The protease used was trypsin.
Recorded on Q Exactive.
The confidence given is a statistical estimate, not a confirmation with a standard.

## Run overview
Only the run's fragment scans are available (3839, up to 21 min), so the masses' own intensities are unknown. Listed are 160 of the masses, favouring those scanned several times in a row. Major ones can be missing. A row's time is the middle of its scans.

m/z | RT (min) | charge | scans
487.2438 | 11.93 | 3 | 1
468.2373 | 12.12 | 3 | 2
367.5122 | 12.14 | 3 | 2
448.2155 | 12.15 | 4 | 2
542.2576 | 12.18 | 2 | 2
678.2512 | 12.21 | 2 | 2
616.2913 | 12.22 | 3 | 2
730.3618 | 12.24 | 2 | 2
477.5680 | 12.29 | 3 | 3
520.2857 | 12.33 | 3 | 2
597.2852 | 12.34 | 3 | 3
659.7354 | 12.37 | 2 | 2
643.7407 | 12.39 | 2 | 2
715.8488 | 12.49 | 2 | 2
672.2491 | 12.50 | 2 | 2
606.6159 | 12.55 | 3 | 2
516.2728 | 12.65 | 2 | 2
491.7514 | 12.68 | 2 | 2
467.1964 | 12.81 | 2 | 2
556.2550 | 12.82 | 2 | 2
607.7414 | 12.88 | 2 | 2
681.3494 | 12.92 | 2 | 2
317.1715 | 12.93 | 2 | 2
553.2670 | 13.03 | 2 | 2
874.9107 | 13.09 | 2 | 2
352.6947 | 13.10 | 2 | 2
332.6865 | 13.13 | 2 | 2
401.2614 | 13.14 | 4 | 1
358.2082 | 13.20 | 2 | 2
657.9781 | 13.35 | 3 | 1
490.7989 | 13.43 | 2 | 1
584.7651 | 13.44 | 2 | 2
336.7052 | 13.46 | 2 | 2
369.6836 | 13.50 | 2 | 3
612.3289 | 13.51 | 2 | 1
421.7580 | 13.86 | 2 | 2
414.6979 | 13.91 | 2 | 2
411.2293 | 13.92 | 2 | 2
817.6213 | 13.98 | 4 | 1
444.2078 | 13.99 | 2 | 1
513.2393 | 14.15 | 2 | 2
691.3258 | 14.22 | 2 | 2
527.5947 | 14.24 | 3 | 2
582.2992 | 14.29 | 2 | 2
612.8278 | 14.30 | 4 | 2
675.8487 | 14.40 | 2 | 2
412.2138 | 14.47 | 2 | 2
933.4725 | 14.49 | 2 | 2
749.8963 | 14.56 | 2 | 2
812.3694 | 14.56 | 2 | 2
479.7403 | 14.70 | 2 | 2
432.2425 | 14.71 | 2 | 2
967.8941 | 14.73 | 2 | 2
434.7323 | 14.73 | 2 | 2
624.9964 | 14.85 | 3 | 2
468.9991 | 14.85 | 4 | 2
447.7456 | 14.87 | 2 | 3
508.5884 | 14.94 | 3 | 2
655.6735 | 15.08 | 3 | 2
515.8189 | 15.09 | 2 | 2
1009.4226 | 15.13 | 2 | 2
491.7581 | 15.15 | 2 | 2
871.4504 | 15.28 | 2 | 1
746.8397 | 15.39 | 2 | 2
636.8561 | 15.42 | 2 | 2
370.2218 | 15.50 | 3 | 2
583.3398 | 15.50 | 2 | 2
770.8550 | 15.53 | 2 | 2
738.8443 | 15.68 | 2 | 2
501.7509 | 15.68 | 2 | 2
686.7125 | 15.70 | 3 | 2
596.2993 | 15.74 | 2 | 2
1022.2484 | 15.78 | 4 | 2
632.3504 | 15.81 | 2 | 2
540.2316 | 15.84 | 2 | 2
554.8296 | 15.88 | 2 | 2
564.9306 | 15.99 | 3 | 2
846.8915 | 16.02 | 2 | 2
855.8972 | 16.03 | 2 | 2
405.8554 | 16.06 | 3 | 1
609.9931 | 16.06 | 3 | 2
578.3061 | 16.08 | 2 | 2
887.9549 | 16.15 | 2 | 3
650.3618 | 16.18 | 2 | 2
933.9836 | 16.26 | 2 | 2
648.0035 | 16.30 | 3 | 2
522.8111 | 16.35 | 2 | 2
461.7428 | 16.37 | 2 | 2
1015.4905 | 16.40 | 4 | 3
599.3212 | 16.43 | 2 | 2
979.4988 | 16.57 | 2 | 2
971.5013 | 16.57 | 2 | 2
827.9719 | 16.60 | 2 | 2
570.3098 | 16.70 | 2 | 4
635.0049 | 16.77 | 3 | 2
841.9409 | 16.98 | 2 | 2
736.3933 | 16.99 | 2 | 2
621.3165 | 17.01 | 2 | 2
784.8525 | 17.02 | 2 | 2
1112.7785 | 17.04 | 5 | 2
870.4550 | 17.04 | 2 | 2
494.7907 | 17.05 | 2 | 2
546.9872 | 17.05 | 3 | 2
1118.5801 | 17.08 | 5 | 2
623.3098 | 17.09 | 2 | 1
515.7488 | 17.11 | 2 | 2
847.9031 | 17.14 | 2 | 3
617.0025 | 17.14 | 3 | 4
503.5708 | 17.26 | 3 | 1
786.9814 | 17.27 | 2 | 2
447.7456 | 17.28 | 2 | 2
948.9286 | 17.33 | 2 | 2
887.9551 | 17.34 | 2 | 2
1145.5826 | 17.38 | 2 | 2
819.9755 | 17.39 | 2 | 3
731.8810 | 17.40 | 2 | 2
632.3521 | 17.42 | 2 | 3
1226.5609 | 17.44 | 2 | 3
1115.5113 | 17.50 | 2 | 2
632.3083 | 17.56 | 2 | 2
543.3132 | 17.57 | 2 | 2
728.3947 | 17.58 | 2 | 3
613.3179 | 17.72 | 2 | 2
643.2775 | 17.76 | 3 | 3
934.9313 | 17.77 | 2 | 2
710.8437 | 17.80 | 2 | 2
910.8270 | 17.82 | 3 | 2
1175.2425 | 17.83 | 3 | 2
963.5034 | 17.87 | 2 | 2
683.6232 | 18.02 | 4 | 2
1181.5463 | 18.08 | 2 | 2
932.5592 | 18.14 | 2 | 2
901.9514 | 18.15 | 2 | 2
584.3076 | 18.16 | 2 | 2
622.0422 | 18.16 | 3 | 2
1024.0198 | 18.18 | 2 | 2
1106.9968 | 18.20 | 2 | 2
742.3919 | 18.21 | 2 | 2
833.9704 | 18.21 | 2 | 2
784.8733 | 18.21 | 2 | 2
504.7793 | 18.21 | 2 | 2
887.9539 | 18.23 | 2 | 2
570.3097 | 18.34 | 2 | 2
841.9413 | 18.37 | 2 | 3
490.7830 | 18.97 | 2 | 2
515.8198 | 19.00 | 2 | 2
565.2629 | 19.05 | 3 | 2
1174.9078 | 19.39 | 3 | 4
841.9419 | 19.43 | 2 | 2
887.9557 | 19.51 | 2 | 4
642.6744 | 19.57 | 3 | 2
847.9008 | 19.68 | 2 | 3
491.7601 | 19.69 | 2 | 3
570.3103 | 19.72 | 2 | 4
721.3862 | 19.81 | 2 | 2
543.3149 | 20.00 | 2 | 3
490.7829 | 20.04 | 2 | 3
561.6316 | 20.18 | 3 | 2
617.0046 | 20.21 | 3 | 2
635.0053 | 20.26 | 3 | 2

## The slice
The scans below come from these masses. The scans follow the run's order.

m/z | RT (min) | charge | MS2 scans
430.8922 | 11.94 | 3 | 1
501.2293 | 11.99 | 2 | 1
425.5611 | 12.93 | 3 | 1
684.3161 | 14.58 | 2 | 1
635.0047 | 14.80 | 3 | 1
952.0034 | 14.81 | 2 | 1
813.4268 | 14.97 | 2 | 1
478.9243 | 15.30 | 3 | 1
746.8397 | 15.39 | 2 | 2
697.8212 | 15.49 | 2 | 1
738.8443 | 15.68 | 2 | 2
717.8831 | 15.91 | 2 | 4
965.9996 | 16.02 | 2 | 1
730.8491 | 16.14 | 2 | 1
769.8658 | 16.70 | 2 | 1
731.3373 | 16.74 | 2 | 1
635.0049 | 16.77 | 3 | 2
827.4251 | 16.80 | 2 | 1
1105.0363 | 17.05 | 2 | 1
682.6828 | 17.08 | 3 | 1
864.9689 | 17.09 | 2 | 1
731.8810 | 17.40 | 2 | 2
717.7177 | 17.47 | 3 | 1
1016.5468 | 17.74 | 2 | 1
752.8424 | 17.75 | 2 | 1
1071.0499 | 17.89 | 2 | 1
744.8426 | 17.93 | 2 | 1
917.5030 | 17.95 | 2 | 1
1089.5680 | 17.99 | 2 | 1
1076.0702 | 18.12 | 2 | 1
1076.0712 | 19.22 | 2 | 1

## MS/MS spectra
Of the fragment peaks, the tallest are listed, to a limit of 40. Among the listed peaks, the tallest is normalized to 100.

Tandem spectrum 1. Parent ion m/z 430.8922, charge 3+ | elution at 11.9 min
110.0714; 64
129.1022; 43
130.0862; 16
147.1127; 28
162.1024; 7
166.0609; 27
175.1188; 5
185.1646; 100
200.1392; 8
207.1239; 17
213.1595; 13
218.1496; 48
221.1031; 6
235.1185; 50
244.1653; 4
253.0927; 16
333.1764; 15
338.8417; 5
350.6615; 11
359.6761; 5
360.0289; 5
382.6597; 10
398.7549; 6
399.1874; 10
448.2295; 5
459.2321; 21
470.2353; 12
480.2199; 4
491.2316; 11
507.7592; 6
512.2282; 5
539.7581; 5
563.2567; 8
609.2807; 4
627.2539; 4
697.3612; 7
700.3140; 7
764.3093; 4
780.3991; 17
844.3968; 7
Ions assigned: 147.1127 is y1; 218.1496 is y2; 333.1764 is y3; 470.2353 is y4; 697.3612 is y6; 844.3968 is y7; 491.2316 is y8^2; 539.7581 is y9^2; 213.1595 is b2; 129.1022 is y1-H2O; 130.0862 is y1-NH3; 200.1392 is y2-H2O; 780.3991 is y7-CH4SO; 459.2321 is y8-CH4SO^2; 507.7592 is y9-CH4SO^2; 185.1646 is a2; 207.1239 is int PH-CO; 235.1185 is int PH; 253.0927 is int HD; 480.2199 is int NLHD; 512.2282 is int HM[Oxidation]NL; 609.2807 is int PHM[Oxidation]NL; 110.0714 is imm H
Suggested sequence: LVPHM[Oxidation]NLHDAK - 99%

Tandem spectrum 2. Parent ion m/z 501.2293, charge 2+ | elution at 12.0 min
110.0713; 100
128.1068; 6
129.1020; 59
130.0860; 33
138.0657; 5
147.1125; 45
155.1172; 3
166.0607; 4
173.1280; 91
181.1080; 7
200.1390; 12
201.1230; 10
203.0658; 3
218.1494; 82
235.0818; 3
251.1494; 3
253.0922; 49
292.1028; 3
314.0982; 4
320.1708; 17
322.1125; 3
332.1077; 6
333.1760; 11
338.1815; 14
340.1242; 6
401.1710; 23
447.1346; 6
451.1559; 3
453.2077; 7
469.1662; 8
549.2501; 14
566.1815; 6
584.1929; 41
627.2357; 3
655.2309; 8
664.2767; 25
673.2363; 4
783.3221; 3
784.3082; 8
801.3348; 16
Ions assigned: 147.1125 is y1; 218.1494 is y2; 333.1760 is y3; 549.2501 is y5; 664.2767 is y6; 801.3348 is y7; 401.1710 is y7^2; 201.1230 is b2; 338.1815 is b3; 453.2077 is b4; 784.3082 is b7; 129.1020 is y1-H2O; 130.0860 is y1-NH3; 200.1390 is y2-H2O; 783.3221 is y7-H2O; 320.1708 is b3-H2O; 173.1280 is a2; 203.0658 is int DS; 251.1494 is int IH; 253.0922 is int HD; 314.0982 is int DSE-H2O; 322.1125 is int HDS-H2O; 332.1077 is int DSE; 340.1242 is int HDS; 447.1346 is int DSED; 469.1662 is int HDSE; 110.0713 is imm H
Suggested sequence: SIHDSEDAK - 99%

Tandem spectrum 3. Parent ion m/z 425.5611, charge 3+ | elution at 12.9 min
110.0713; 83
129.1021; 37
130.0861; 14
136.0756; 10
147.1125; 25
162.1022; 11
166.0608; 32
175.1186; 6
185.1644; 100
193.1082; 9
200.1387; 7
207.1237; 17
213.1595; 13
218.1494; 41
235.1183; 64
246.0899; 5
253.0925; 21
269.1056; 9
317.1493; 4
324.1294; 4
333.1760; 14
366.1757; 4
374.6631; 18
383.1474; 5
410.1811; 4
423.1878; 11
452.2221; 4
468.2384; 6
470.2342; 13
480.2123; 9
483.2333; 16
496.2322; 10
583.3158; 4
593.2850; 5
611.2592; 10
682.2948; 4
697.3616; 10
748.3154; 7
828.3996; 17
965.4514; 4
Relative to scan 1, the neutral mass is about 15.99 Da lighter. The peaks in common include scan 1's b2, y1, y2, y3, y4 and y6. Moved by the same mass, divided by the ion's charge: that scan's y7 to 828.3996, y8^2 to 483.2333.
Ions assigned: 147.1125 is y1; 218.1494 is y2; 333.1760 is y3; 470.2342 is y4; 583.3158 is y5; 697.3616 is y6; 828.3996 is y7; 965.4514 is y8; 483.2333 is y8^2; 213.1595 is b2; 129.1021 is y1-H2O; 130.0861 is y1-NH3; 200.1387 is y2-H2O; 452.2221 is y4-H2O; 185.1644 is a2; 207.1237 is int PH-CO; 235.1183 is int PH; 246.0899 is int MN; 253.0925 is int HD; 269.1056 is int HM; 324.1294 is int HDA; 366.1757 is int LHD; 383.1474 is int HMN; 496.2322 is int HMNL; 593.2850 is int PHMNL; 110.0713 is imm H
Suggested sequence: LVPHMNLHDAK - 99%

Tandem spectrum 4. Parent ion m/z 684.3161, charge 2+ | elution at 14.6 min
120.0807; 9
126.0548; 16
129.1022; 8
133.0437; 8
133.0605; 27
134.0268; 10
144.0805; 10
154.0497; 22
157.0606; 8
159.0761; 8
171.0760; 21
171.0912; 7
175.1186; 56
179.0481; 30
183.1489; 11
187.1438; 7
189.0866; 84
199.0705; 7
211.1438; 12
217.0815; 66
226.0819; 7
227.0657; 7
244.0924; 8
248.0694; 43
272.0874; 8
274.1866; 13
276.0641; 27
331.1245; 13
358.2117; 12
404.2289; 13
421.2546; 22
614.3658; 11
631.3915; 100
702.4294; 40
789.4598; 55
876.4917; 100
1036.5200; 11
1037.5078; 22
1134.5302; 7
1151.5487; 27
Ions assigned: 175.1186 is y1; 274.1866 is y2; 421.2546 is y3; 631.3915 is y5; 702.4294 is y6; 789.4598 is y7; 876.4917 is y8; 1036.5200 is y9; 1151.5487 is y10; 217.0815 is b2; 404.2289 is y3-NH3; 614.3658 is y5-NH3; 1134.5302 is y10-NH3; 199.0705 is b2-H2O; 189.0866 is a2; 159.0761 is int SA; 183.1489 is int PI-CO; 211.1438 is int PI; 248.0694 is int C[Carbamidomethyl]S; 276.0641 is int N[Deamidated]C[Carbamidomethyl]; 358.2117 is int PIF; 120.0807 is imm F; 133.0437 is imm C(cam)
Suggested sequence: SEN[Deamidated]C[Carbamidomethyl]SSAPIFVR - 95%

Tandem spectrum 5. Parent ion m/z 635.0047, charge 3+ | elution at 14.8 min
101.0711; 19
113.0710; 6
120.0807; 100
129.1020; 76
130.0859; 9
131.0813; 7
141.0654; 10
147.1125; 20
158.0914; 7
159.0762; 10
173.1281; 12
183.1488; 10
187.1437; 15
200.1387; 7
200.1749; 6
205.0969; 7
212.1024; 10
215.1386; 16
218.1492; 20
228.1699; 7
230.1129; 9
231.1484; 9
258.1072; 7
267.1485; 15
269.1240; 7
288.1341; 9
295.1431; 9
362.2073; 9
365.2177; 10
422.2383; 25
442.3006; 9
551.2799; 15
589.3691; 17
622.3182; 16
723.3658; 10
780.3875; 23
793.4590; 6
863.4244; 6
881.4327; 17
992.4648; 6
Ions assigned: 147.1125 is y1; 218.1492 is y2; 365.2177 is y3; 422.2383 is y4; 551.2799 is y5; 622.3182 is y6; 723.3658 is y7; 780.3875 is y8; 881.4327 is y9; 228.1699 is b2; 442.3006 is b4; 589.3691 is b5; 793.4590 is b7; 129.1020 is y1-H2O; 130.0859 is y1-NH3; 200.1387 is y2-H2O; 863.4244 is y9-H2O; 992.4648 is y10-NH3; 200.1749 is a2; 131.0813 is int GT-CO; 141.0654 is int GT-H2O; 159.0762 is int GT; 187.1437 is int TI-CO; 205.0969 is int FG; 212.1024 is int TQ-H2O; 215.1386 is int TI; 230.1129 is int TQ; 258.1072 is int AEG; 267.1485 is int FF-CO; 295.1431 is int FF; 362.2073 is int TIF; 101.0711 is imm Q; 120.0807 is imm F
Suggested sequence: KVTIFFGTQTGTAEGFAK - 99%

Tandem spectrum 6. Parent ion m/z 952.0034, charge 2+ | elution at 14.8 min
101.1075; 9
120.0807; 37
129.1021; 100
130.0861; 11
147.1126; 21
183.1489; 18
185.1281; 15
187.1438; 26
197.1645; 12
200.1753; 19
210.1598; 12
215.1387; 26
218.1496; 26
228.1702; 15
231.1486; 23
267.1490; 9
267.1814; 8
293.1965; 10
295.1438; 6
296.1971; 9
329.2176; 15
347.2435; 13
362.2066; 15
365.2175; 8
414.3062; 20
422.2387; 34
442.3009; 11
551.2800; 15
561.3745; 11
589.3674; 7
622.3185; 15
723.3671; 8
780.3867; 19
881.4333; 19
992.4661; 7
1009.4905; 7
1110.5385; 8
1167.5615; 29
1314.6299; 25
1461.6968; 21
The same neutral mass as scan 5, in a different charge state and at about the same time. Shared peaks include scan 5's y2, y3, y4, y5, y6, y7, y8 and y9.
Ions assigned: 147.1126 is y1; 218.1496 is y2; 365.2175 is y3; 422.2387 is y4; 551.2800 is y5; 622.3185 is y6; 723.3671 is y7; 780.3867 is y8; 881.4333 is y9; 1009.4905 is y10; 1110.5385 is y11; 1167.5615 is y12; 1314.6299 is y13; 1461.6968 is y14; 228.1702 is b2; 329.2176 is b3; 442.3009 is b4; 589.3674 is b5; 129.1021 is y1-H2O; 130.0861 is y1-NH3; 992.4661 is y10-NH3; 210.1598 is b2-H2O; 101.1075 is a1; 200.1753 is a2; 414.3062 is a4; 561.3745 is a5; 187.1438 is int TI-CO; 215.1387 is int TI; 267.1490 is int FF-CO; 295.1438 is int FF; 362.2066 is int TIF; 120.0807 is imm F
Suggested sequence: KVTIFFGTQTGTAEGFAK - 99%

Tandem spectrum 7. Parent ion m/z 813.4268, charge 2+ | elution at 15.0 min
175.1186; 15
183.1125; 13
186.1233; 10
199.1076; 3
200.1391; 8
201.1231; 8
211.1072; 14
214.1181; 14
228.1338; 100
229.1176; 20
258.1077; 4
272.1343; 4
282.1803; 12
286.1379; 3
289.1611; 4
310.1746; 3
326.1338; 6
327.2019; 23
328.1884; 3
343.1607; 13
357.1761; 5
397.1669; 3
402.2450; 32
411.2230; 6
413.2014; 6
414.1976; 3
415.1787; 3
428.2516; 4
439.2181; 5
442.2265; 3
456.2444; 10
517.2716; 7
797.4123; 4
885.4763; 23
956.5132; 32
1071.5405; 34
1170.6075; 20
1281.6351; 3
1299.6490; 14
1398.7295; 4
Ions assigned: 175.1186 is y1; 289.1611 is y2; 402.2450 is y3; 517.2716 is y4; 885.4763 is y8; 956.5132 is y9; 1071.5405 is y10; 1170.6075 is y11; 1299.6490 is y12; 1398.7295 is y13; 228.1338 is b2; 327.2019 is b3; 456.2444 is b4; 272.1343 is y2-NH3; 797.4123 is y7-NH3; 1281.6351 is y12-H2O; 211.1072 is b2-NH3; 310.1746 is b3-NH3; 439.2181 is b4-NH3; 200.1391 is a2; 428.2516 is a4; 183.1125 is int TV-H2O; 186.1233 is int NV-CO; 199.1076 is int PT; 201.1231 is int TV; 214.1181 is int NV; 229.1176 is int VE; 258.1077 is int DAA; 286.1379 is int VDA; 328.1884 is int VEV; 343.1607 is int NVE; 357.1761 is int VDAA; 413.2014 is int PTVD; 415.1787 is int EVDA; 442.2265 is int NVEV
Suggested sequence: LNVEVDAAPTVDLNR - 99%

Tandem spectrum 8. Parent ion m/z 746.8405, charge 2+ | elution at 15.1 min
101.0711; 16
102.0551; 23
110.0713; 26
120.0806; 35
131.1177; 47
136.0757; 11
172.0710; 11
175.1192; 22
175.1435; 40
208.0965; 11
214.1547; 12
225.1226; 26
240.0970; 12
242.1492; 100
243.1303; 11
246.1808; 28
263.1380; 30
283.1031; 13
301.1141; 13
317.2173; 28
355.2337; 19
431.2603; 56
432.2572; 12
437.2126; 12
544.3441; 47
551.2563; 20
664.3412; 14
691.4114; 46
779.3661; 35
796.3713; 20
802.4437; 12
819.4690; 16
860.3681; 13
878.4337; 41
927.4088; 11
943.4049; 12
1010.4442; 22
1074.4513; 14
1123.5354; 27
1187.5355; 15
Ions assigned: 175.1192 is y1; 860.3681 is y6; 242.1492 is b2; 355.2337 is b3; 796.3713 is b6; 943.4049 is y7-CH4SO; 1074.4513 is y8-CH4SO; 1187.5355 is y9-CH4SO; 225.1226 is b2-NH3; 214.1547 is a2; 101.0711 is imm Q; 120.0806 is imm F; 136.0757 is imm Y
Suggested sequence: LQLMM[Oxidation]YNNM[Oxidation]FR - 60%; alternatively LQLM[Oxidation]MYNNM[Oxidation]FR - 35%
Localization is not certain.

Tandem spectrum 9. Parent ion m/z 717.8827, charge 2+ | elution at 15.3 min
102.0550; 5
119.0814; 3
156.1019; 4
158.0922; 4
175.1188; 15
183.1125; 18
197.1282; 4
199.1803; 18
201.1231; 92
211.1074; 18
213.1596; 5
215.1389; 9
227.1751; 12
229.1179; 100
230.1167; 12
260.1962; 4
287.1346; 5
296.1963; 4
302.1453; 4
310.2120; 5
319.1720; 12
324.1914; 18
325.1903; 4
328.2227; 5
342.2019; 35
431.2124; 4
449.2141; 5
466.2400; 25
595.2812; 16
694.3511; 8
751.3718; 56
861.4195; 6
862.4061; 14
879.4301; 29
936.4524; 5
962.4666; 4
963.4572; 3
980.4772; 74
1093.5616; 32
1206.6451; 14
Ions assigned: 175.1188 is y1; 319.1720 is y3; 466.2400 is y4; 595.2812 is y5; 694.3511 is y6; 751.3718 is y7; 879.4301 is y8; 980.4772 is y9; 1093.5616 is y10; 1206.6451 is y11; 229.1179 is b2; 342.2019 is b3; 158.0922 is y1-NH3; 302.1453 is y3-NH3; 449.2141 is y4-NH3; 861.4195 is y8-H2O; 862.4061 is y8-NH3; 431.2124 is y8-H2O^2; 962.4666 is y9-H2O; 963.4572 is y9-NH3; 211.1074 is b2-H2O; 324.1914 is b3-H2O; 102.0550 is a1; 201.1231 is a2; 197.1282 is int LT-H2O; 199.1803 is int LL-CO; 213.1596 is int VL; 215.1389 is int LT; 227.1751 is int LL; 287.1346 is int TQG; 310.2120 is int LLT-H2O; 328.2227 is int LLT
Suggested sequence: EVLLTQGVEFGSR - 99%

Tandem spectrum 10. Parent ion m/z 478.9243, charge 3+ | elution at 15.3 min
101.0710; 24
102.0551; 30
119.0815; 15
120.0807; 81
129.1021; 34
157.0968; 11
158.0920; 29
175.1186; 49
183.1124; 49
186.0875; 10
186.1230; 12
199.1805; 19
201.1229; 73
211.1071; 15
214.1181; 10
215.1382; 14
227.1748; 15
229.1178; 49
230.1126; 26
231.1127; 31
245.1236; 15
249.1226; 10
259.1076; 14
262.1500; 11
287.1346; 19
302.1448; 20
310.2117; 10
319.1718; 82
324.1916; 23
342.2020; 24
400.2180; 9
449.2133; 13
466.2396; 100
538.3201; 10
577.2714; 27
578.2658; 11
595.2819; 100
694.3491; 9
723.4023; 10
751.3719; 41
Same neutral mass as scan 9, in a different charge state and at about the same time. Recurring here: that scan's b2, b3, y1, y3, y4, y5, y6 and y7.
Ions assigned: 175.1186 is y1; 262.1500 is y2; 319.1718 is y3; 466.2396 is y4; 595.2819 is y5; 694.3491 is y6; 751.3719 is y7; 229.1178 is b2; 342.2020 is b3; 158.0920 is y1-NH3; 245.1236 is y2-NH3; 302.1448 is y3-NH3; 449.2133 is y4-NH3; 577.2714 is y5-H2O; 211.1071 is b2-H2O; 324.1916 is b3-H2O; 538.3201 is b5-H2O; 723.4023 is b7-H2O; 102.0551 is a1; 201.1229 is a2; 129.1021 is int GV-CO; 157.0968 is int GV; 186.0875 is int QG; 199.1805 is int LL-CO; 215.1382 is int LT; 227.1748 is int LL; 230.1126 is int TQ; 287.1346 is int TQG; 400.2180 is int LTQG; 101.0710 is imm Q; 120.0807 is imm F
Suggested sequence: EVLLTQGVEFGSR - 99%

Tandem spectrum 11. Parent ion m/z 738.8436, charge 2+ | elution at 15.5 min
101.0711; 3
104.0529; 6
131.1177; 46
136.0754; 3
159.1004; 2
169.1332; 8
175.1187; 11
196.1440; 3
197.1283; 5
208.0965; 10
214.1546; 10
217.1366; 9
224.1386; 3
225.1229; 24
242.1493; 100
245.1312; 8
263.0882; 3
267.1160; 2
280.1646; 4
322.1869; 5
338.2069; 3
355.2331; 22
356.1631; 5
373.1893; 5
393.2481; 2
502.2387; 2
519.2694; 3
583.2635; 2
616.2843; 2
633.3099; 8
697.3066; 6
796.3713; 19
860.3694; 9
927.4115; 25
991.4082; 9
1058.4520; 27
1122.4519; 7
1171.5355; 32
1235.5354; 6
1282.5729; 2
Ions assigned: 175.1187 is y1; 322.1869 is y2; 583.2635 is y4; 697.3066 is y5; 860.3694 is y6; 991.4082 is y7; 1122.4519 is y8; 1235.5354 is y9; 242.1493 is b2; 355.2331 is b3; 519.2694 is y4-CH4SO; 633.3099 is y5-CH4SO; 796.3713 is y6-CH4SO; 927.4115 is y7-CH4SO; 1058.4520 is y8-CH4SO; 1171.5355 is y9-CH4SO; 224.1386 is b2-H2O; 225.1229 is b2-NH3; 338.2069 is b3-NH3; 214.1546 is a2; 217.1366 is int LM-CO; 245.1312 is int LM; 263.0882 is int MM; 373.1893 is int QLM; 101.0711 is imm Q; 104.0529 is imm M; 136.0754 is imm Y
Suggested sequence: LQLMMYNNM[Oxidation]FR - 99%

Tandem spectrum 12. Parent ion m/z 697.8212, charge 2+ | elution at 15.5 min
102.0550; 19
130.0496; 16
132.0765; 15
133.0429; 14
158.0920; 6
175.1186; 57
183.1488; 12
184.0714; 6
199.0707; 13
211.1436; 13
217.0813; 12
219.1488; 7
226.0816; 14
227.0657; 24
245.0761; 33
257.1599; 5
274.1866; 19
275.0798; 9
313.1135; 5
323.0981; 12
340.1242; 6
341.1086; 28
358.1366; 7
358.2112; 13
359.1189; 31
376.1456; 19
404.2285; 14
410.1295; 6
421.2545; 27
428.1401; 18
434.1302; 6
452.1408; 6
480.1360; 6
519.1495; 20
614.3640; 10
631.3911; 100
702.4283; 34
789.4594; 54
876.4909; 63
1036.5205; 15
Relative to scan 4, the neutral mass is about 27.01 Da heavier. Shared peaks include that scan's y1, y2, y3, y5, y6, y7, y8 and y9.
Ions assigned: 175.1186 is y1; 274.1866 is y2; 421.2545 is y3; 631.3911 is y5; 702.4283 is y6; 789.4594 is y7; 876.4909 is y8; 1036.5205 is y9; 245.0761 is b2; 359.1189 is b3; 519.1495 is b4; 158.0920 is y1-NH3; 257.1599 is y2-NH3; 404.2285 is y3-NH3; 614.3640 is y5-NH3; 227.0657 is b2-H2O; 341.1086 is b3-H2O; 217.0813 is a2; 183.1488 is int PI-CO; 211.1436 is int PI; 275.0798 is int NC[Carbamidomethyl]; 358.2112 is int PIF; 102.0550 is imm E; 133.0429 is imm C(cam)
Suggested sequence: [Formyl]-SENC[Carbamidomethyl]SSAPIFVR - 90%

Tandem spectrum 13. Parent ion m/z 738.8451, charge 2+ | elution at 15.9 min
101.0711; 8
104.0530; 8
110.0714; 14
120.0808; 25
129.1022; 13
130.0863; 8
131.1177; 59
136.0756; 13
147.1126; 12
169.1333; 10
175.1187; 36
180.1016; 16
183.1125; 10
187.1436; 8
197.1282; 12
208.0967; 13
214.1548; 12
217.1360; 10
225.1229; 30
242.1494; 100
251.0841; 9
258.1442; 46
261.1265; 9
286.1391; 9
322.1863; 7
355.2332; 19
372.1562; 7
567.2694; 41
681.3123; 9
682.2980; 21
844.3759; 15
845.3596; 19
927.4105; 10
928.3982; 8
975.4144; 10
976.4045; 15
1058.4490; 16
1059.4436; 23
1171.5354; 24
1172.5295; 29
Same precursor as scan 11 and at about the same time. A modification may sit on another residue here, which would move the fragments between the two sites. Recurring here: scan 11's b2, b3, y1 and y2.
Ions assigned: 175.1187 is y1; 322.1863 is y2; 567.2694 is y4; 681.3123 is y5; 844.3759 is y6; 975.4144 is y7; 682.2980 is y10^2; 242.1494 is b2; 355.2332 is b3; 1058.4490 is y8-CH4SO; 1171.5354 is y9-CH4SO; 225.1229 is b2-NH3; 214.1548 is a2; 261.1265 is int LM[Oxidation]; 101.0711 is imm Q; 104.0530 is imm M; 120.0808 is imm F; 136.0756 is imm Y; 1172.5295 is y9-CH4SO isotope
Suggested sequence: LQLM[Oxidation]MYNNMFR - 95%

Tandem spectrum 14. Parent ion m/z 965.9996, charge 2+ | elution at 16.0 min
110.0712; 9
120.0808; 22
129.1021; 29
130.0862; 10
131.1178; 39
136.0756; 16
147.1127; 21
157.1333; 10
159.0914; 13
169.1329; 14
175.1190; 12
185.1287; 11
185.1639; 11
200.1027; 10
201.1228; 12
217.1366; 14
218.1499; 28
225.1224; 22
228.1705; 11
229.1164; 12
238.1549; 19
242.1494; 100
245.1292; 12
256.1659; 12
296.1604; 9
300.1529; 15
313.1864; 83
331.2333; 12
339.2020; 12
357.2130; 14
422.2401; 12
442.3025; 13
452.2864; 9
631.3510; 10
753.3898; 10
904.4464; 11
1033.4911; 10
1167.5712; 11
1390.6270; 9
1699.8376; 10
Ions assigned: none
Suggested sequence: no peptide assigned

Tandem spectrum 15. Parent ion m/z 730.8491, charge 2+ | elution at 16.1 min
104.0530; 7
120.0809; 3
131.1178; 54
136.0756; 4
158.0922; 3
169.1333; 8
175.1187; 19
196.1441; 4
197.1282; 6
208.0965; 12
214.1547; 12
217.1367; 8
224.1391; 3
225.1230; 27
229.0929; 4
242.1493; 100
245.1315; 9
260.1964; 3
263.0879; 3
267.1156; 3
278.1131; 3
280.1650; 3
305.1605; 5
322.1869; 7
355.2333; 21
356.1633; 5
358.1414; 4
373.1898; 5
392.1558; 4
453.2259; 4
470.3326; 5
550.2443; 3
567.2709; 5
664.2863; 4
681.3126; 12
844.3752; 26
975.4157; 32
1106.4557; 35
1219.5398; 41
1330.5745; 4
Against scan 11, the neutral mass is about 15.99 Da lighter. The peaks in common include that scan's b2, b3, y1 and y2. Shifted by that mass: that scan's y4 to 567.2709, y5 to 681.3126, y6 to 844.3752, y7 to 975.4157, y8 to 1106.4557.
Ions assigned: 175.1187 is y1; 322.1869 is y2; 453.2259 is y3; 567.2709 is y4; 681.3126 is y5; 844.3752 is y6; 975.4157 is y7; 1106.4557 is y8; 1219.5398 is y9; 242.1493 is b2; 355.2333 is b3; 158.0922 is y1-NH3; 305.1605 is y2-NH3; 550.2443 is y4-NH3; 664.2863 is y5-NH3; 1330.5745 is y10-NH3; 224.1391 is b2-H2O; 225.1230 is b2-NH3; 214.1547 is a2; 217.1367 is int LM-CO; 229.0929 is int NN; 245.1315 is int LM; 263.0879 is int MM; 278.1131 is int YN; 373.1898 is int QLM; 392.1558 is int YNN; 104.0530 is imm M; 120.0809 is imm F; 136.0756 is imm Y
Suggested sequence: LQLMMYNNMFR - 99%

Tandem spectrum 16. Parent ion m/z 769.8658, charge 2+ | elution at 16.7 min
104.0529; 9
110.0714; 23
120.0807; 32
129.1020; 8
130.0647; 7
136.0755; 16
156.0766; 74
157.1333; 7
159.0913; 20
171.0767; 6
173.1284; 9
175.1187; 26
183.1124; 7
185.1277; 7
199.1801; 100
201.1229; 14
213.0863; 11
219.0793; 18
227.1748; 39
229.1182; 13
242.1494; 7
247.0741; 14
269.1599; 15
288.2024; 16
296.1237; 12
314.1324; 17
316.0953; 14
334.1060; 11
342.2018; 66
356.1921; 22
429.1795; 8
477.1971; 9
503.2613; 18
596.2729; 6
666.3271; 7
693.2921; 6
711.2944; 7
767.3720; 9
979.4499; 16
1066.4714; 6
Ions assigned: 156.0766 is y1; 269.1599 is y2; 356.1921 is y3; 503.2613 is y4; 666.3271 is y5; 767.3720 is y6; 979.4499 is y8; 227.1748 is b2; 342.2018 is b3; 199.1801 is a2; 173.1284 is int SL-CO; 183.1124 is int SL-H2O; 201.1229 is int SL; 213.0863 is int PD; 219.0793 is int MS; 229.1182 is int LD; 247.0741 is int DM; 296.1237 is int PDT-H2O; 314.1324 is int PDT; 316.0953 is int DMS-H2O; 334.1060 is int DMS; 477.1971 is int PDTY; 711.2944 is int PDTYFS; 104.0529 is imm M; 110.0714 is imm H; 120.0807 is imm F; 136.0755 is imm Y
Suggested sequence: LLDMSPDTYFSLH - 99%

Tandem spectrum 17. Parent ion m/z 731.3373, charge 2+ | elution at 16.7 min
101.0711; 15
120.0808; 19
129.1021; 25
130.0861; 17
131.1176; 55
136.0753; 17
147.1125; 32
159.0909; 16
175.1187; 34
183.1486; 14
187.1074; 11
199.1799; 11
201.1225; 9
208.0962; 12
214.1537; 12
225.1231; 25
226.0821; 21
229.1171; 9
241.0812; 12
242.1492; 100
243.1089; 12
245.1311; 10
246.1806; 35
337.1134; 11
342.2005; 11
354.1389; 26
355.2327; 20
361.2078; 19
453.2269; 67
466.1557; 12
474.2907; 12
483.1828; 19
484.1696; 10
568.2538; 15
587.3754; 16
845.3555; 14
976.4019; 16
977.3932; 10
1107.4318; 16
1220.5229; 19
Compared with scan 15, the neutral mass is about 0.98 Da heavier. Shared peaks include that scan's b2, b3, y1 and y3. Moved by the same mass: scan 15's y4 to 568.2538, y6 to 845.3555, y7 to 976.4019, y8 to 1107.4318, y9 to 1220.5229.
Ions assigned: 175.1187 is y1; 453.2269 is y3; 568.2538 is y4; 845.3555 is y6; 976.4019 is y7; 1107.4318 is y8; 1220.5229 is y9; 242.1492 is b2; 355.2327 is b3; 225.1231 is b2-NH3; 214.1537 is a2; 245.1311 is int LM; 101.0711 is imm Q; 120.0808 is imm F; 136.0753 is imm Y
Suggested sequence: LQLMMYNN[Deamidated]MFR - 98%

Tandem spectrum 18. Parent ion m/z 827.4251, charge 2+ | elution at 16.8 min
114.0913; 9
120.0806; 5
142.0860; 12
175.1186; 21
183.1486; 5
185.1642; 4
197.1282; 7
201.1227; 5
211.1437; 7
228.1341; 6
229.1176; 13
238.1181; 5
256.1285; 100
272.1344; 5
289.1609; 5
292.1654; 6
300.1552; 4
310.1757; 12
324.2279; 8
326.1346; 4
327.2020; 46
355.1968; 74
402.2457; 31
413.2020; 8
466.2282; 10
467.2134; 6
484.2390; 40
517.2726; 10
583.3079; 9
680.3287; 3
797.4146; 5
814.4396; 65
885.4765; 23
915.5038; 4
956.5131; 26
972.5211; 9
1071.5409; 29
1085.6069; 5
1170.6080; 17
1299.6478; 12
Compared with scan 7, this peptide measures about 28.00 Da heavier. Recurring here: that scan's y2, y3, y4, y8, y9, y10, y11 and y12. Moved by the same mass: that scan's b2 to 256.1285, b3 to 355.1968, b4 to 484.2390.
Ions assigned: 175.1186 is y1; 289.1609 is y2; 402.2457 is y3; 517.2726 is y4; 814.4396 is y7; 885.4765 is y8; 956.5131 is y9; 1071.5409 is y10; 1170.6080 is y11; 1299.6478 is y12; 142.0860 is b1; 256.1285 is b2; 355.1968 is b3; 484.2390 is b4; 583.3079 is b5; 272.1344 is y2-NH3; 797.4146 is y7-NH3; 238.1181 is b2-H2O; 466.2282 is b4-H2O; 467.2134 is b4-NH3; 680.3287 is b6-H2O; 114.0913 is a1; 228.1341 is a2; 327.2020 is a3; 201.1227 is int TV; 229.1176 is int VE; 413.2020 is int PTVD
Suggested sequence: [Formyl]-LNVEVDAAPTVDLNR - 85%

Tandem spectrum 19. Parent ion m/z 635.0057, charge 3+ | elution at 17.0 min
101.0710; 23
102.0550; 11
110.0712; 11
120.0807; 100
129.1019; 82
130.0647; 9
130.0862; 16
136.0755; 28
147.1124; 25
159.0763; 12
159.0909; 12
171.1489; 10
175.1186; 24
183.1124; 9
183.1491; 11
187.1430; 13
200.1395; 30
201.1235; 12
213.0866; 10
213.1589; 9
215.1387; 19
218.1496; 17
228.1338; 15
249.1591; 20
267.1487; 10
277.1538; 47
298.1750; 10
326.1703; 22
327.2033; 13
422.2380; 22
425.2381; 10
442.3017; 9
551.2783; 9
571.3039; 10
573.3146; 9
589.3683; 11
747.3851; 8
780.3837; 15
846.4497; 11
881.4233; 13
The same precursor as scan 5, but 2 min later. Shared peaks include that scan's b4, b5, y1, y2, y4, y5, y8 and y9.
Ions assigned: 147.1124 is y1; 218.1496 is y2; 183.1124 is y3^2; 422.2380 is y4; 551.2783 is y5; 780.3837 is y8; 881.4233 is y9; 442.3017 is b4; 589.3683 is b5; 129.1019 is y1-H2O; 130.0862 is y1-NH3; 200.1395 is y2-H2O; 201.1235 is y2-NH3; 101.0710 is imm Q; 102.0550 is imm E; 120.0807 is imm F
Suggested sequence: KVTIFFGTQTGTAEGFAK - 99%

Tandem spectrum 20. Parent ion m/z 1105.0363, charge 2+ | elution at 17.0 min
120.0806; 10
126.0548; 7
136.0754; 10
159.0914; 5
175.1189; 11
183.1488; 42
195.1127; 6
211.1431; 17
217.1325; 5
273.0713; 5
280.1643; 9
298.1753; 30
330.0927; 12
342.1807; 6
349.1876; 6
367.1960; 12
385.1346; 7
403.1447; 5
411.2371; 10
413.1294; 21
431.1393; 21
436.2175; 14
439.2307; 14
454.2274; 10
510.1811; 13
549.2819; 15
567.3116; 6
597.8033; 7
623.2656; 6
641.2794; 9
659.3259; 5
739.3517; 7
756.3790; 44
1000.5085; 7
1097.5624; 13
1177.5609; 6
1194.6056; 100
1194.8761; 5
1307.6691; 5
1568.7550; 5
Ions assigned: 175.1189 is y1; 659.3259 is y5; 756.3790 is y6; 1000.5085 is y8; 1097.5624 is y9; 1194.6056 is y10; 597.8033 is y10^2; 1307.6691 is y11; 273.0713 is b2; 330.0927 is b3; 431.1393 is b4; 641.2794 is b6; 739.3517 is y6-NH3; 1177.5609 is y10-NH3; 413.1294 is b4-H2O; 510.1811 is b5-H2O; 623.2656 is b6-H2O; 403.1447 is a4; 183.1488 is int PI-CO; 195.1127 is int PP; 211.1431 is int PI; 280.1643 is int PIS-H2O; 298.1753 is int PIS; 342.1807 is int PPF; 439.2307 is int PPPF; 120.0806 is imm F
Suggested sequence: [Formyl]-EDGTPISSSLPPPFPPC[Carbamidomethyl]NLR - 90%

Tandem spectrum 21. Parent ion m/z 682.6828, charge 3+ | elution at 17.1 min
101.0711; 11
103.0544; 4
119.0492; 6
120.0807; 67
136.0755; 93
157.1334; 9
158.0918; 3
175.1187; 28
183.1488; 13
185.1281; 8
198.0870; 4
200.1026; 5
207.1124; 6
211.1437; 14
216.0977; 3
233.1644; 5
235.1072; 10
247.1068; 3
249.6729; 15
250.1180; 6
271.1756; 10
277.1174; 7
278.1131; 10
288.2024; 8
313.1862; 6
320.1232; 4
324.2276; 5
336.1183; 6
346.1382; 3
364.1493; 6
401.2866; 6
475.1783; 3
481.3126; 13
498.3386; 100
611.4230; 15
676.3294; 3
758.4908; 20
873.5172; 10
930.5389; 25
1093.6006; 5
Ions assigned: 175.1187 is y1; 288.2024 is y2; 401.2866 is y3; 498.3386 is y4; 249.6729 is y4^2; 611.4230 is y5; 758.4908 is y6; 873.5172 is y7; 930.5389 is y8; 1093.6006 is y9; 185.1281 is b2; 313.1862 is b3; 676.3294 is b6; 158.0918 is y1-NH3; 271.1756 is y2-NH3; 481.3126 is y4-NH3; 157.1334 is a2; 183.1488 is int IP-CO; 198.0870 is int QS-H2O; 200.1026 is int AQ; 207.1124 is int SF-CO; 211.1437 is int IP; 216.0977 is int QS; 235.1072 is int SF; 250.1180 is int YN-CO; 277.1174 is int FE; 278.1131 is int YN; 320.1232 is int GDF; 324.2276 is int IPI; 336.1183 is int YGD; 346.1382 is int SFE-H2O; 364.1493 is int SFE; 101.0711 is imm Q; 120.0807 is imm F; 136.0755 is imm Y
Suggested sequence: LAQSFEYNYGDFIPILR - 99%

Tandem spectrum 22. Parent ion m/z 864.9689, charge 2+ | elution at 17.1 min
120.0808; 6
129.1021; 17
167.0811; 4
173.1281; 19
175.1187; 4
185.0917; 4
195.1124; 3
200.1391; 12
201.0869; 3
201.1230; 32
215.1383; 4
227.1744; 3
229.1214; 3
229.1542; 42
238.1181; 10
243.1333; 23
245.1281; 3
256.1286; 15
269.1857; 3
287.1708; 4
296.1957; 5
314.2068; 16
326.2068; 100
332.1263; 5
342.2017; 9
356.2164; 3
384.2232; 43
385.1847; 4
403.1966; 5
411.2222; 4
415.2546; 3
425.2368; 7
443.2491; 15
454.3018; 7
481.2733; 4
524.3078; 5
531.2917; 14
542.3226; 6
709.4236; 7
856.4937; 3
Ions assigned: 229.1542 is y2; 326.2068 is y3; 454.3018 is y4; 709.4236 is y7; 856.4937 is y8; 201.1230 is b2; 314.2068 is b3; 443.2491 is b4; 542.3226 is b5; 296.1957 is b3-H2O; 425.2368 is b4-H2O; 524.3078 is b5-H2O; 173.1281 is a2; 415.2546 is a4; 167.0811 is int PS-H2O; 185.0917 is int PS; 195.1124 is int PP; 200.1391 is int AK; 201.0869 is int AE; 215.1383 is int LE-CO; 227.1744 is int LL; 238.1181 is int PSA-H2O; 243.1333 is int LE; 245.1281 is int FP; 256.1286 is int PSA; 287.1708 is int SAK; 332.1263 is int MAE; 342.2017 is int LEV; 356.2164 is int LLE; 384.2232 is int PSAK; 403.1966 is int FPSA; 481.2733 is int PSAKP; 120.0808 is imm F
Suggested sequence: SLLEVMAEFPSAKPPL - 99%

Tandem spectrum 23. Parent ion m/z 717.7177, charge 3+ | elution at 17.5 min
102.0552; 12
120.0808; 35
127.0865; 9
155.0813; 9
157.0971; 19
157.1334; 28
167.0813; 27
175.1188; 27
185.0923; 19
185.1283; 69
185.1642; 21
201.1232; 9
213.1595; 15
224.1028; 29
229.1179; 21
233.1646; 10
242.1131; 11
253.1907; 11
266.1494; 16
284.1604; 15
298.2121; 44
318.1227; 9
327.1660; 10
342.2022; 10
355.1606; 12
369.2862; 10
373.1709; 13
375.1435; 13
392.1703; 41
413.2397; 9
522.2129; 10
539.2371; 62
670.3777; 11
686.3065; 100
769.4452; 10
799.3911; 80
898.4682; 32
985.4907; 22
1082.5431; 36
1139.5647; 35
Ions assigned: 175.1188 is y1; 392.1703 is y3; 539.2371 is y4; 686.3065 is y5; 799.3911 is y6; 985.4907 is y8; 1082.5431 is y9; 1139.5647 is y10; 185.1283 is b2; 298.2121 is b3; 670.3777 is b7; 769.4452 is b8; 318.1227 is y2-NH3; 375.1435 is y3-NH3; 522.2129 is y4-NH3; 157.1334 is a2; 127.0865 is int GP-CO; 155.0813 is int GP; 157.0971 is int GV; 167.0813 is int PS-H2O; 185.0923 is int PS; 185.1642 is int LV-CO; 201.1232 is int VE-CO; 213.1595 is int LV; 224.1028 is int GPS-H2O; 229.1179 is int VE; 242.1131 is int GPS; 266.1494 is int PSV-H2O; 284.1604 is int PSV; 342.2022 is int LVE; 373.1709 is int VESG; 413.2397 is int ALVE; 102.0552 is imm E; 120.0808 is imm F
Suggested sequence: LALVESGVELGPSVLFFGC[Carbamidomethyl]R at M+1 - 99%

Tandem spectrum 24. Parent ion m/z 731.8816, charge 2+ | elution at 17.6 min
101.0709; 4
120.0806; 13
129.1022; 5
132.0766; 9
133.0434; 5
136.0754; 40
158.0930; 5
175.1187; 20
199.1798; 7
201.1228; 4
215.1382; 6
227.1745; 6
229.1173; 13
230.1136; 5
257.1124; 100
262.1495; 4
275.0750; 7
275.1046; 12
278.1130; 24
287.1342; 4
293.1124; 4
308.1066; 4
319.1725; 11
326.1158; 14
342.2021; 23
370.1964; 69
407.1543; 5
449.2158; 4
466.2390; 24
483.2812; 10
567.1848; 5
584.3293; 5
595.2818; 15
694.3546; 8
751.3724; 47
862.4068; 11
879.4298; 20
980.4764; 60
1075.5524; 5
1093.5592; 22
Compared with scan 10, this peptide measures about 28.00 Da heavier. Shared peaks include that scan's y1, y2, y3, y4, y5, y6 and y7. Shifted by that mass: scan 10's b2 to 257.1124, b3 to 370.1964.
Ions assigned: 175.1187 is y1; 262.1495 is y2; 319.1725 is y3; 466.2390 is y4; 595.2818 is y5; 694.3546 is y6; 751.3724 is y7; 879.4298 is y8; 980.4764 is y9; 1093.5592 is y10; 257.1124 is b2; 370.1964 is b3; 483.2812 is b4; 584.3293 is b5; 158.0930 is y1-NH3; 449.2158 is y4-NH3; 862.4068 is y8-NH3; 1075.5524 is y10-H2O; 229.1173 is a2; 342.2021 is a3; 199.1798 is int LL-CO; 215.1382 is int LT; 227.1745 is int LL; 230.1136 is int TQ; 287.1342 is int TQG; 101.0709 is imm Q; 120.0806 is imm F
Suggested sequence: [Formyl]-EVLLTQGVEFGSR - 90%

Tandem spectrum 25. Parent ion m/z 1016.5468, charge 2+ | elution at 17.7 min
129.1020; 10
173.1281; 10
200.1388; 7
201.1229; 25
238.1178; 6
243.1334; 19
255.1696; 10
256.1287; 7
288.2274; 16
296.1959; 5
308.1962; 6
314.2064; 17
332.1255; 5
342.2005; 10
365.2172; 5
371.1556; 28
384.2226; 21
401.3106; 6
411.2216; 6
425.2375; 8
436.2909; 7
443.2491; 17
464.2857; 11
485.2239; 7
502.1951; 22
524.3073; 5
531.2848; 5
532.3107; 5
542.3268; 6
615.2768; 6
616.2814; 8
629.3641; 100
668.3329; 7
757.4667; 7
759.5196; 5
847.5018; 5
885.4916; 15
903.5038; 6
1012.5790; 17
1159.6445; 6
Compared with scan 22, the neutral mass is about 303.16 Da heavier. The peaks in common include that scan's b2, b3 and b4. Moved by the same mass: that scan's y2 to 532.3107 (y5 here), y3 to 629.3641 (y6 here), y7 to 1012.5790 (y10 here), y8 to 1159.6445 (y11 here).
Ions assigned: 532.3107 is y5; 629.3641 is y6; 1012.5790 is y10; 1159.6445 is y11; 201.1229 is b2; 314.2064 is b3; 443.2491 is b4; 296.1959 is b3-H2O; 425.2375 is b4-H2O; 524.3073 is b5-H2O; 173.1281 is a2; 200.1388 is int AK; 238.1178 is int PSA-H2O; 243.1334 is int LE; 256.1287 is int PSA; 308.1962 is int PPL; 332.1255 is int MAE; 342.2005 is int LEV; 365.2172 is int PPLG; 384.2226 is int PSAK; 436.2909 is int KPPL; 464.2857 is int PPLGV
Suggested sequence: SLLEVMAEFPSAKPPLGVF - 99%

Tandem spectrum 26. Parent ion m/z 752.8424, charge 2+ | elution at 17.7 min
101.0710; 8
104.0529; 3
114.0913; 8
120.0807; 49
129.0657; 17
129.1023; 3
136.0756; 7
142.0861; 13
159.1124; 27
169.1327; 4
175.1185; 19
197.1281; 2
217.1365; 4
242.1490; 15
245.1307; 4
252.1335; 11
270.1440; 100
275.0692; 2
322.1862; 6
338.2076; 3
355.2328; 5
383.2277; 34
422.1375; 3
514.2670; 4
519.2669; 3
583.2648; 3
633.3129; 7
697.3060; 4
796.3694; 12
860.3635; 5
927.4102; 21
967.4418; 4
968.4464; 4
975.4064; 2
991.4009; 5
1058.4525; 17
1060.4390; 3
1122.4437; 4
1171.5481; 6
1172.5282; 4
Against scan 13, this peptide measures about 27.99 Da heavier. The peaks in common include that scan's y1 and y2. Shifted by that mass: scan 13's b2 to 270.1440, b3 to 383.2277.
Ions assigned: 175.1185 is y1; 322.1862 is y2; 583.2648 is y4; 697.3060 is y5; 860.3635 is y6; 991.4009 is y7; 1122.4437 is y8; 142.0861 is b1; 270.1440 is b2; 383.2277 is b3; 514.2670 is b4; 519.2669 is y4-CH4SO; 796.3694 is y6-CH4SO; 927.4102 is y7-CH4SO; 1058.4525 is y8-CH4SO; 252.1335 is b2-H2O; 114.0913 is a1; 242.1490 is a2; 355.2328 is a3; 217.1365 is int LM-CO; 245.1307 is int LM; 101.0710 is imm Q; 104.0529 is imm M; 120.0807 is imm F; 136.0756 is imm Y
Suggested sequence: [Formyl]-LQLMMYNNM[Oxidation]FR - 90%

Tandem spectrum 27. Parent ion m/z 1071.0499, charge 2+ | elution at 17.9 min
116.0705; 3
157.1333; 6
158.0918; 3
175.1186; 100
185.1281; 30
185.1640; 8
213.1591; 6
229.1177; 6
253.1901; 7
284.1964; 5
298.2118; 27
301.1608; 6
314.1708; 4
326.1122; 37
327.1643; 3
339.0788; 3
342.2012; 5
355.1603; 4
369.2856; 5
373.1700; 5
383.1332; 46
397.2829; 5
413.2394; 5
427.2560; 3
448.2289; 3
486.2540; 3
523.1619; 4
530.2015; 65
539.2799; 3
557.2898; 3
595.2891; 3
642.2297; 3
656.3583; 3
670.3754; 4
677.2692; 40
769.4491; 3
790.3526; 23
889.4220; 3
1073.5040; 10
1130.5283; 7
Ions assigned: 175.1186 is y1; 326.1122 is y2; 383.1332 is y3; 530.2015 is y4; 677.2692 is y5; 790.3526 is y6; 889.4220 is y7; 1073.5040 is y9; 1130.5283 is y10; 185.1281 is b2; 298.2118 is b3; 397.2829 is b4; 670.3754 is b7; 769.4491 is b8; 158.0918 is y1-NH3; 157.1333 is a2; 369.2856 is a4; 185.1640 is int LV-CO; 213.1591 is int LV; 229.1177 is int VE; 284.1964 is int ALV; 342.2012 is int LVE; 373.1700 is int VESG; 413.2394 is int ALVE
Suggested sequence: LALVESGVELGPSVLFFGC[Trioxidation]R - 85%

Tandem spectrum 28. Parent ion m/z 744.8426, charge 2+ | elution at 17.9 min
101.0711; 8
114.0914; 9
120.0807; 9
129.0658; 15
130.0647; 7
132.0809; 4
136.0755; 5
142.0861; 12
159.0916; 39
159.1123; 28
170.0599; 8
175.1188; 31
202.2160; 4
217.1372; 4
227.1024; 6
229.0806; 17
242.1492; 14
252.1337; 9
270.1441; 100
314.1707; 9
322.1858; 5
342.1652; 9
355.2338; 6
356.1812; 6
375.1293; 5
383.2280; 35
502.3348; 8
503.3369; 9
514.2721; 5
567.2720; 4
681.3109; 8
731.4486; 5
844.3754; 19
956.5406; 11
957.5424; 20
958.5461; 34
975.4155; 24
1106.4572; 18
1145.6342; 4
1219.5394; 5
Against scan 26, this peptide measures about 16.00 Da lighter. Shared peaks include scan 26's b1, b2, b3, b4, y1 and y2. Moved by the same mass: that scan's y4 to 567.2720, y5 to 681.3109, y6 to 844.3754, y7 to 975.4155, y8 to 1106.4572.
Ions assigned: 175.1188 is y1; 322.1858 is y2; 567.2720 is y4; 681.3109 is y5; 844.3754 is y6; 975.4155 is y7; 1106.4572 is y8; 1219.5394 is y9; 142.0861 is b1; 270.1441 is b2; 383.2280 is b3; 514.2721 is b4; 252.1337 is b2-H2O; 114.0914 is a1; 242.1492 is a2; 355.2338 is a3; 101.0711 is imm Q; 120.0807 is imm F; 136.0755 is imm Y
Suggested sequence: [Formyl]-LQLMMYNNMFR - 90%

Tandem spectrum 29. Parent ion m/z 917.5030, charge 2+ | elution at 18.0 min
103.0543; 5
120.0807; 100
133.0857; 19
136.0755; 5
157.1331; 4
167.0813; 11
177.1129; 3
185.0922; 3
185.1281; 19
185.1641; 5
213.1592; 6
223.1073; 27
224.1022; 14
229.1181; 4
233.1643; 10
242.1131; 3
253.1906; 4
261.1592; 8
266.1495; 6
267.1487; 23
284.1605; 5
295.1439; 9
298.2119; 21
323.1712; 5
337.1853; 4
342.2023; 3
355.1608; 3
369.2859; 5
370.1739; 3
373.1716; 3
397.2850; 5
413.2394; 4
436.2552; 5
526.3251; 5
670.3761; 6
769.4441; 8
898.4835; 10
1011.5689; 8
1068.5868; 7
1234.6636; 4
Compared with scan 27, this peptide measures about 307.09 Da lighter. The peaks in common include scan 27's b2, b3, b7 and b8. Shifted by that mass: scan 27's y4 to 223.1073 (y2 here), y5 to 370.1739 (y3 here).
Ions assigned: 223.1073 is y2; 370.1739 is y3; 185.1281 is b2; 298.2119 is b3; 526.3251 is b5; 670.3761 is b7; 769.4441 is b8; 898.4835 is b9; 1011.5689 is b10; 1068.5868 is b11; 1234.6636 is b13-H2O; 157.1331 is a2; 167.0813 is int PS-H2O; 185.0922 is int PS; 185.1641 is int LV-CO; 213.1592 is int LV; 224.1022 is int GPS-H2O; 229.1181 is int VE; 233.1643 is int LF-CO; 242.1131 is int GPS; 261.1592 is int LF; 266.1495 is int PSV-H2O; 267.1487 is int FF-CO; 284.1605 is int PSV; 295.1439 is int FF; 342.2023 is int LVE; 373.1716 is int VESG; 413.2394 is int ALVE; 120.0807 is imm F
Suggested sequence: LALVESGVELGPSVLFFG - 99%

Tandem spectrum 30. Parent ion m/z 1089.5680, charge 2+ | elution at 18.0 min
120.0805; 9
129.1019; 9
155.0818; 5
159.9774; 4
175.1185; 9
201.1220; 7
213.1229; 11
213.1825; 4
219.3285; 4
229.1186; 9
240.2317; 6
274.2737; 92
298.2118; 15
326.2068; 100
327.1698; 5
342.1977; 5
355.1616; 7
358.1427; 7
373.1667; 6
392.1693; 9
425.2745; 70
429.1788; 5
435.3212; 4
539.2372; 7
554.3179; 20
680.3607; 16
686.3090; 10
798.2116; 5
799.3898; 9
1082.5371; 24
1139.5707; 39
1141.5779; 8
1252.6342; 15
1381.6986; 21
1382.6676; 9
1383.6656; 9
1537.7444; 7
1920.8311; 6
Ions assigned: 175.1185 is y1; 392.1693 is y3; 539.2372 is y4; 686.3090 is y5; 799.3898 is y6; 1082.5371 is y9; 1139.5707 is y10; 1252.6342 is y11; 1381.6986 is y12; 213.1229 is b2; 326.2068 is b3; 425.2745 is b4; 554.3179 is b5; 680.3607 is b7-H2O; 298.2118 is a3; 155.0818 is int GP; 201.1220 is int VE-CO; 229.1186 is int VE; 120.0805 is imm F
Suggested sequence: [Formyl]-LALVESGVELGPSVLFFGC[Carbamidomethyl]R - 90%

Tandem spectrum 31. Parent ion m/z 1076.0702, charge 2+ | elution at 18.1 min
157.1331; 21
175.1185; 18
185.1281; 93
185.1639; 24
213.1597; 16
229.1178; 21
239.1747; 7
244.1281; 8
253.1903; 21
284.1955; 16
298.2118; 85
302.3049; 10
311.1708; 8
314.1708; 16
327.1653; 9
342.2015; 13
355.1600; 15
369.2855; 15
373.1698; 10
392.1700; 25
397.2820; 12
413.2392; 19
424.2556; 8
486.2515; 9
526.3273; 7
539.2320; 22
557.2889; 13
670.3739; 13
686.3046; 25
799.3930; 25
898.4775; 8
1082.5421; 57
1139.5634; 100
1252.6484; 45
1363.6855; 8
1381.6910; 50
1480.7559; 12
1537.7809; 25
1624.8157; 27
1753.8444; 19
Ions assigned: 175.1185 is y1; 392.1700 is y3; 539.2320 is y4; 686.3046 is y5; 799.3930 is y6; 1082.5421 is y9; 1139.5634 is y10; 1252.6484 is y11; 1381.6910 is y12; 1480.7559 is y13; 1537.7809 is y14; 1624.8157 is y15; 1753.8444 is y16; 185.1281 is b2; 298.2118 is b3; 397.2820 is b4; 526.3273 is b5; 670.3739 is b7; 898.4775 is b9; 1363.6855 is y12-H2O; 157.1331 is a2; 369.2855 is a4; 185.1639 is int LV-CO; 213.1597 is int LV; 229.1178 is int VE; 244.1281 is int SGV; 284.1955 is int ALV; 342.2015 is int LVE; 373.1698 is int VESG; 413.2392 is int ALVE
Suggested sequence: LALVESGVELGPSVLFFGC[Carbamidomethyl]R at M+1 - 99%

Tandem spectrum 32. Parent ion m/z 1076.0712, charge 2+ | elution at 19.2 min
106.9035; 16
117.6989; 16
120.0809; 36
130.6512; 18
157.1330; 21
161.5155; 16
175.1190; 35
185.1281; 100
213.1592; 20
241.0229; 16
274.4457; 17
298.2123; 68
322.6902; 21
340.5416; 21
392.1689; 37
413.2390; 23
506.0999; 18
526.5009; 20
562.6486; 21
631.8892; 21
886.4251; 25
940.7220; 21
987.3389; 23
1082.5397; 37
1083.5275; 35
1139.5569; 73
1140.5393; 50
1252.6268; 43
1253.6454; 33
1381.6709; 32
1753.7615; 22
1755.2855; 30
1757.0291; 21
Ions assigned: 175.1190 is y1; 392.1689 is y3; 1082.5397 is y9; 1139.5569 is y10; 1252.6268 is y11; 1381.6709 is y12; 185.1281 is b2; 298.2123 is b3; 157.1330 is a2; 213.1592 is int LV; 413.2390 is int ALVE; 120.0809 is imm F
Suggested sequence: LALVESGVELGPSVLFFGC[Carbamidomethyl]R at M+1 - 90%

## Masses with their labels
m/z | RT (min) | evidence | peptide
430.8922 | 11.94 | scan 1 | LVPHM[Oxidation]NLHDAK
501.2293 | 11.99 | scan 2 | SIHDSEDAK
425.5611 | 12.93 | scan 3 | LVPHMNLHDAK
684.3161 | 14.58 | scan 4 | SEN[Deamidated]C[Carbamidomethyl]SSAPIFVR
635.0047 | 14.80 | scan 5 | KVTIFFGTQTGTAEGFAK
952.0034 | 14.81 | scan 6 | KVTIFFGTQTGTAEGFAK
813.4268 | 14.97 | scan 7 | LNVEVDAAPTVDLNR
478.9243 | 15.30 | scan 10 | EVLLTQGVEFGSR
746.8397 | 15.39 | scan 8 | LQLMM[Oxidation]YNNM[Oxidation]FR (site uncertain)
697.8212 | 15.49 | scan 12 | [Formyl]-SENC[Carbamidomethyl]SSAPIFVR
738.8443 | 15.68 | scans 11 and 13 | LQLMMYNNM[Oxidation]FR
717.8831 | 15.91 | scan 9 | EVLLTQGVEFGSR
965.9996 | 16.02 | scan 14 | unknown
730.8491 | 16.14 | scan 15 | LQLMMYNNMFR
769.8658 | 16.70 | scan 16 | LLDMSPDTYFSLH
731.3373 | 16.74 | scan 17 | LQLMMYNN[Deamidated]MFR
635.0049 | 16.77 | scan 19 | KVTIFFGTQTGTAEGFAK
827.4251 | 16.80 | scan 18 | [Formyl]-LNVEVDAAPTVDLNR
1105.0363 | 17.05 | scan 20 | [Formyl]-EDGTPISSSLPPPFPPC[Carbamidomethyl]NLR
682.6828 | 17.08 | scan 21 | LAQSFEYNYGDFIPILR
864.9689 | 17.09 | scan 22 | SLLEVMAEFPSAKPPL
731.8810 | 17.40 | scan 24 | [Formyl]-EVLLTQGVEFGSR
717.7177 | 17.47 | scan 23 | LALVESGVELGPSVLFFGC[Carbamidomethyl]R at M+1
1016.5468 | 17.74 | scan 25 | SLLEVMAEFPSAKPPLGVF
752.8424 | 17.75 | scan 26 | [Formyl]-LQLMMYNNM[Oxidation]FR
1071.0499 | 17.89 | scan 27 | LALVESGVELGPSVLFFGC[Trioxidation]R
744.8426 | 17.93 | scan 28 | [Formyl]-LQLMMYNNMFR
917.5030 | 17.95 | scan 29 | LALVESGVELGPSVLFFG
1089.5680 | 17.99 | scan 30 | [Formyl]-LALVESGVELGPSVLFFGC[Carbamidomethyl]R
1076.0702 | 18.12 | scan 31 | LALVESGVELGPSVLFFGC[Carbamidomethyl]R at M+1
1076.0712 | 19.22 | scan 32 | LALVESGVELGPSVLFFGC[Carbamidomethyl]R at M+1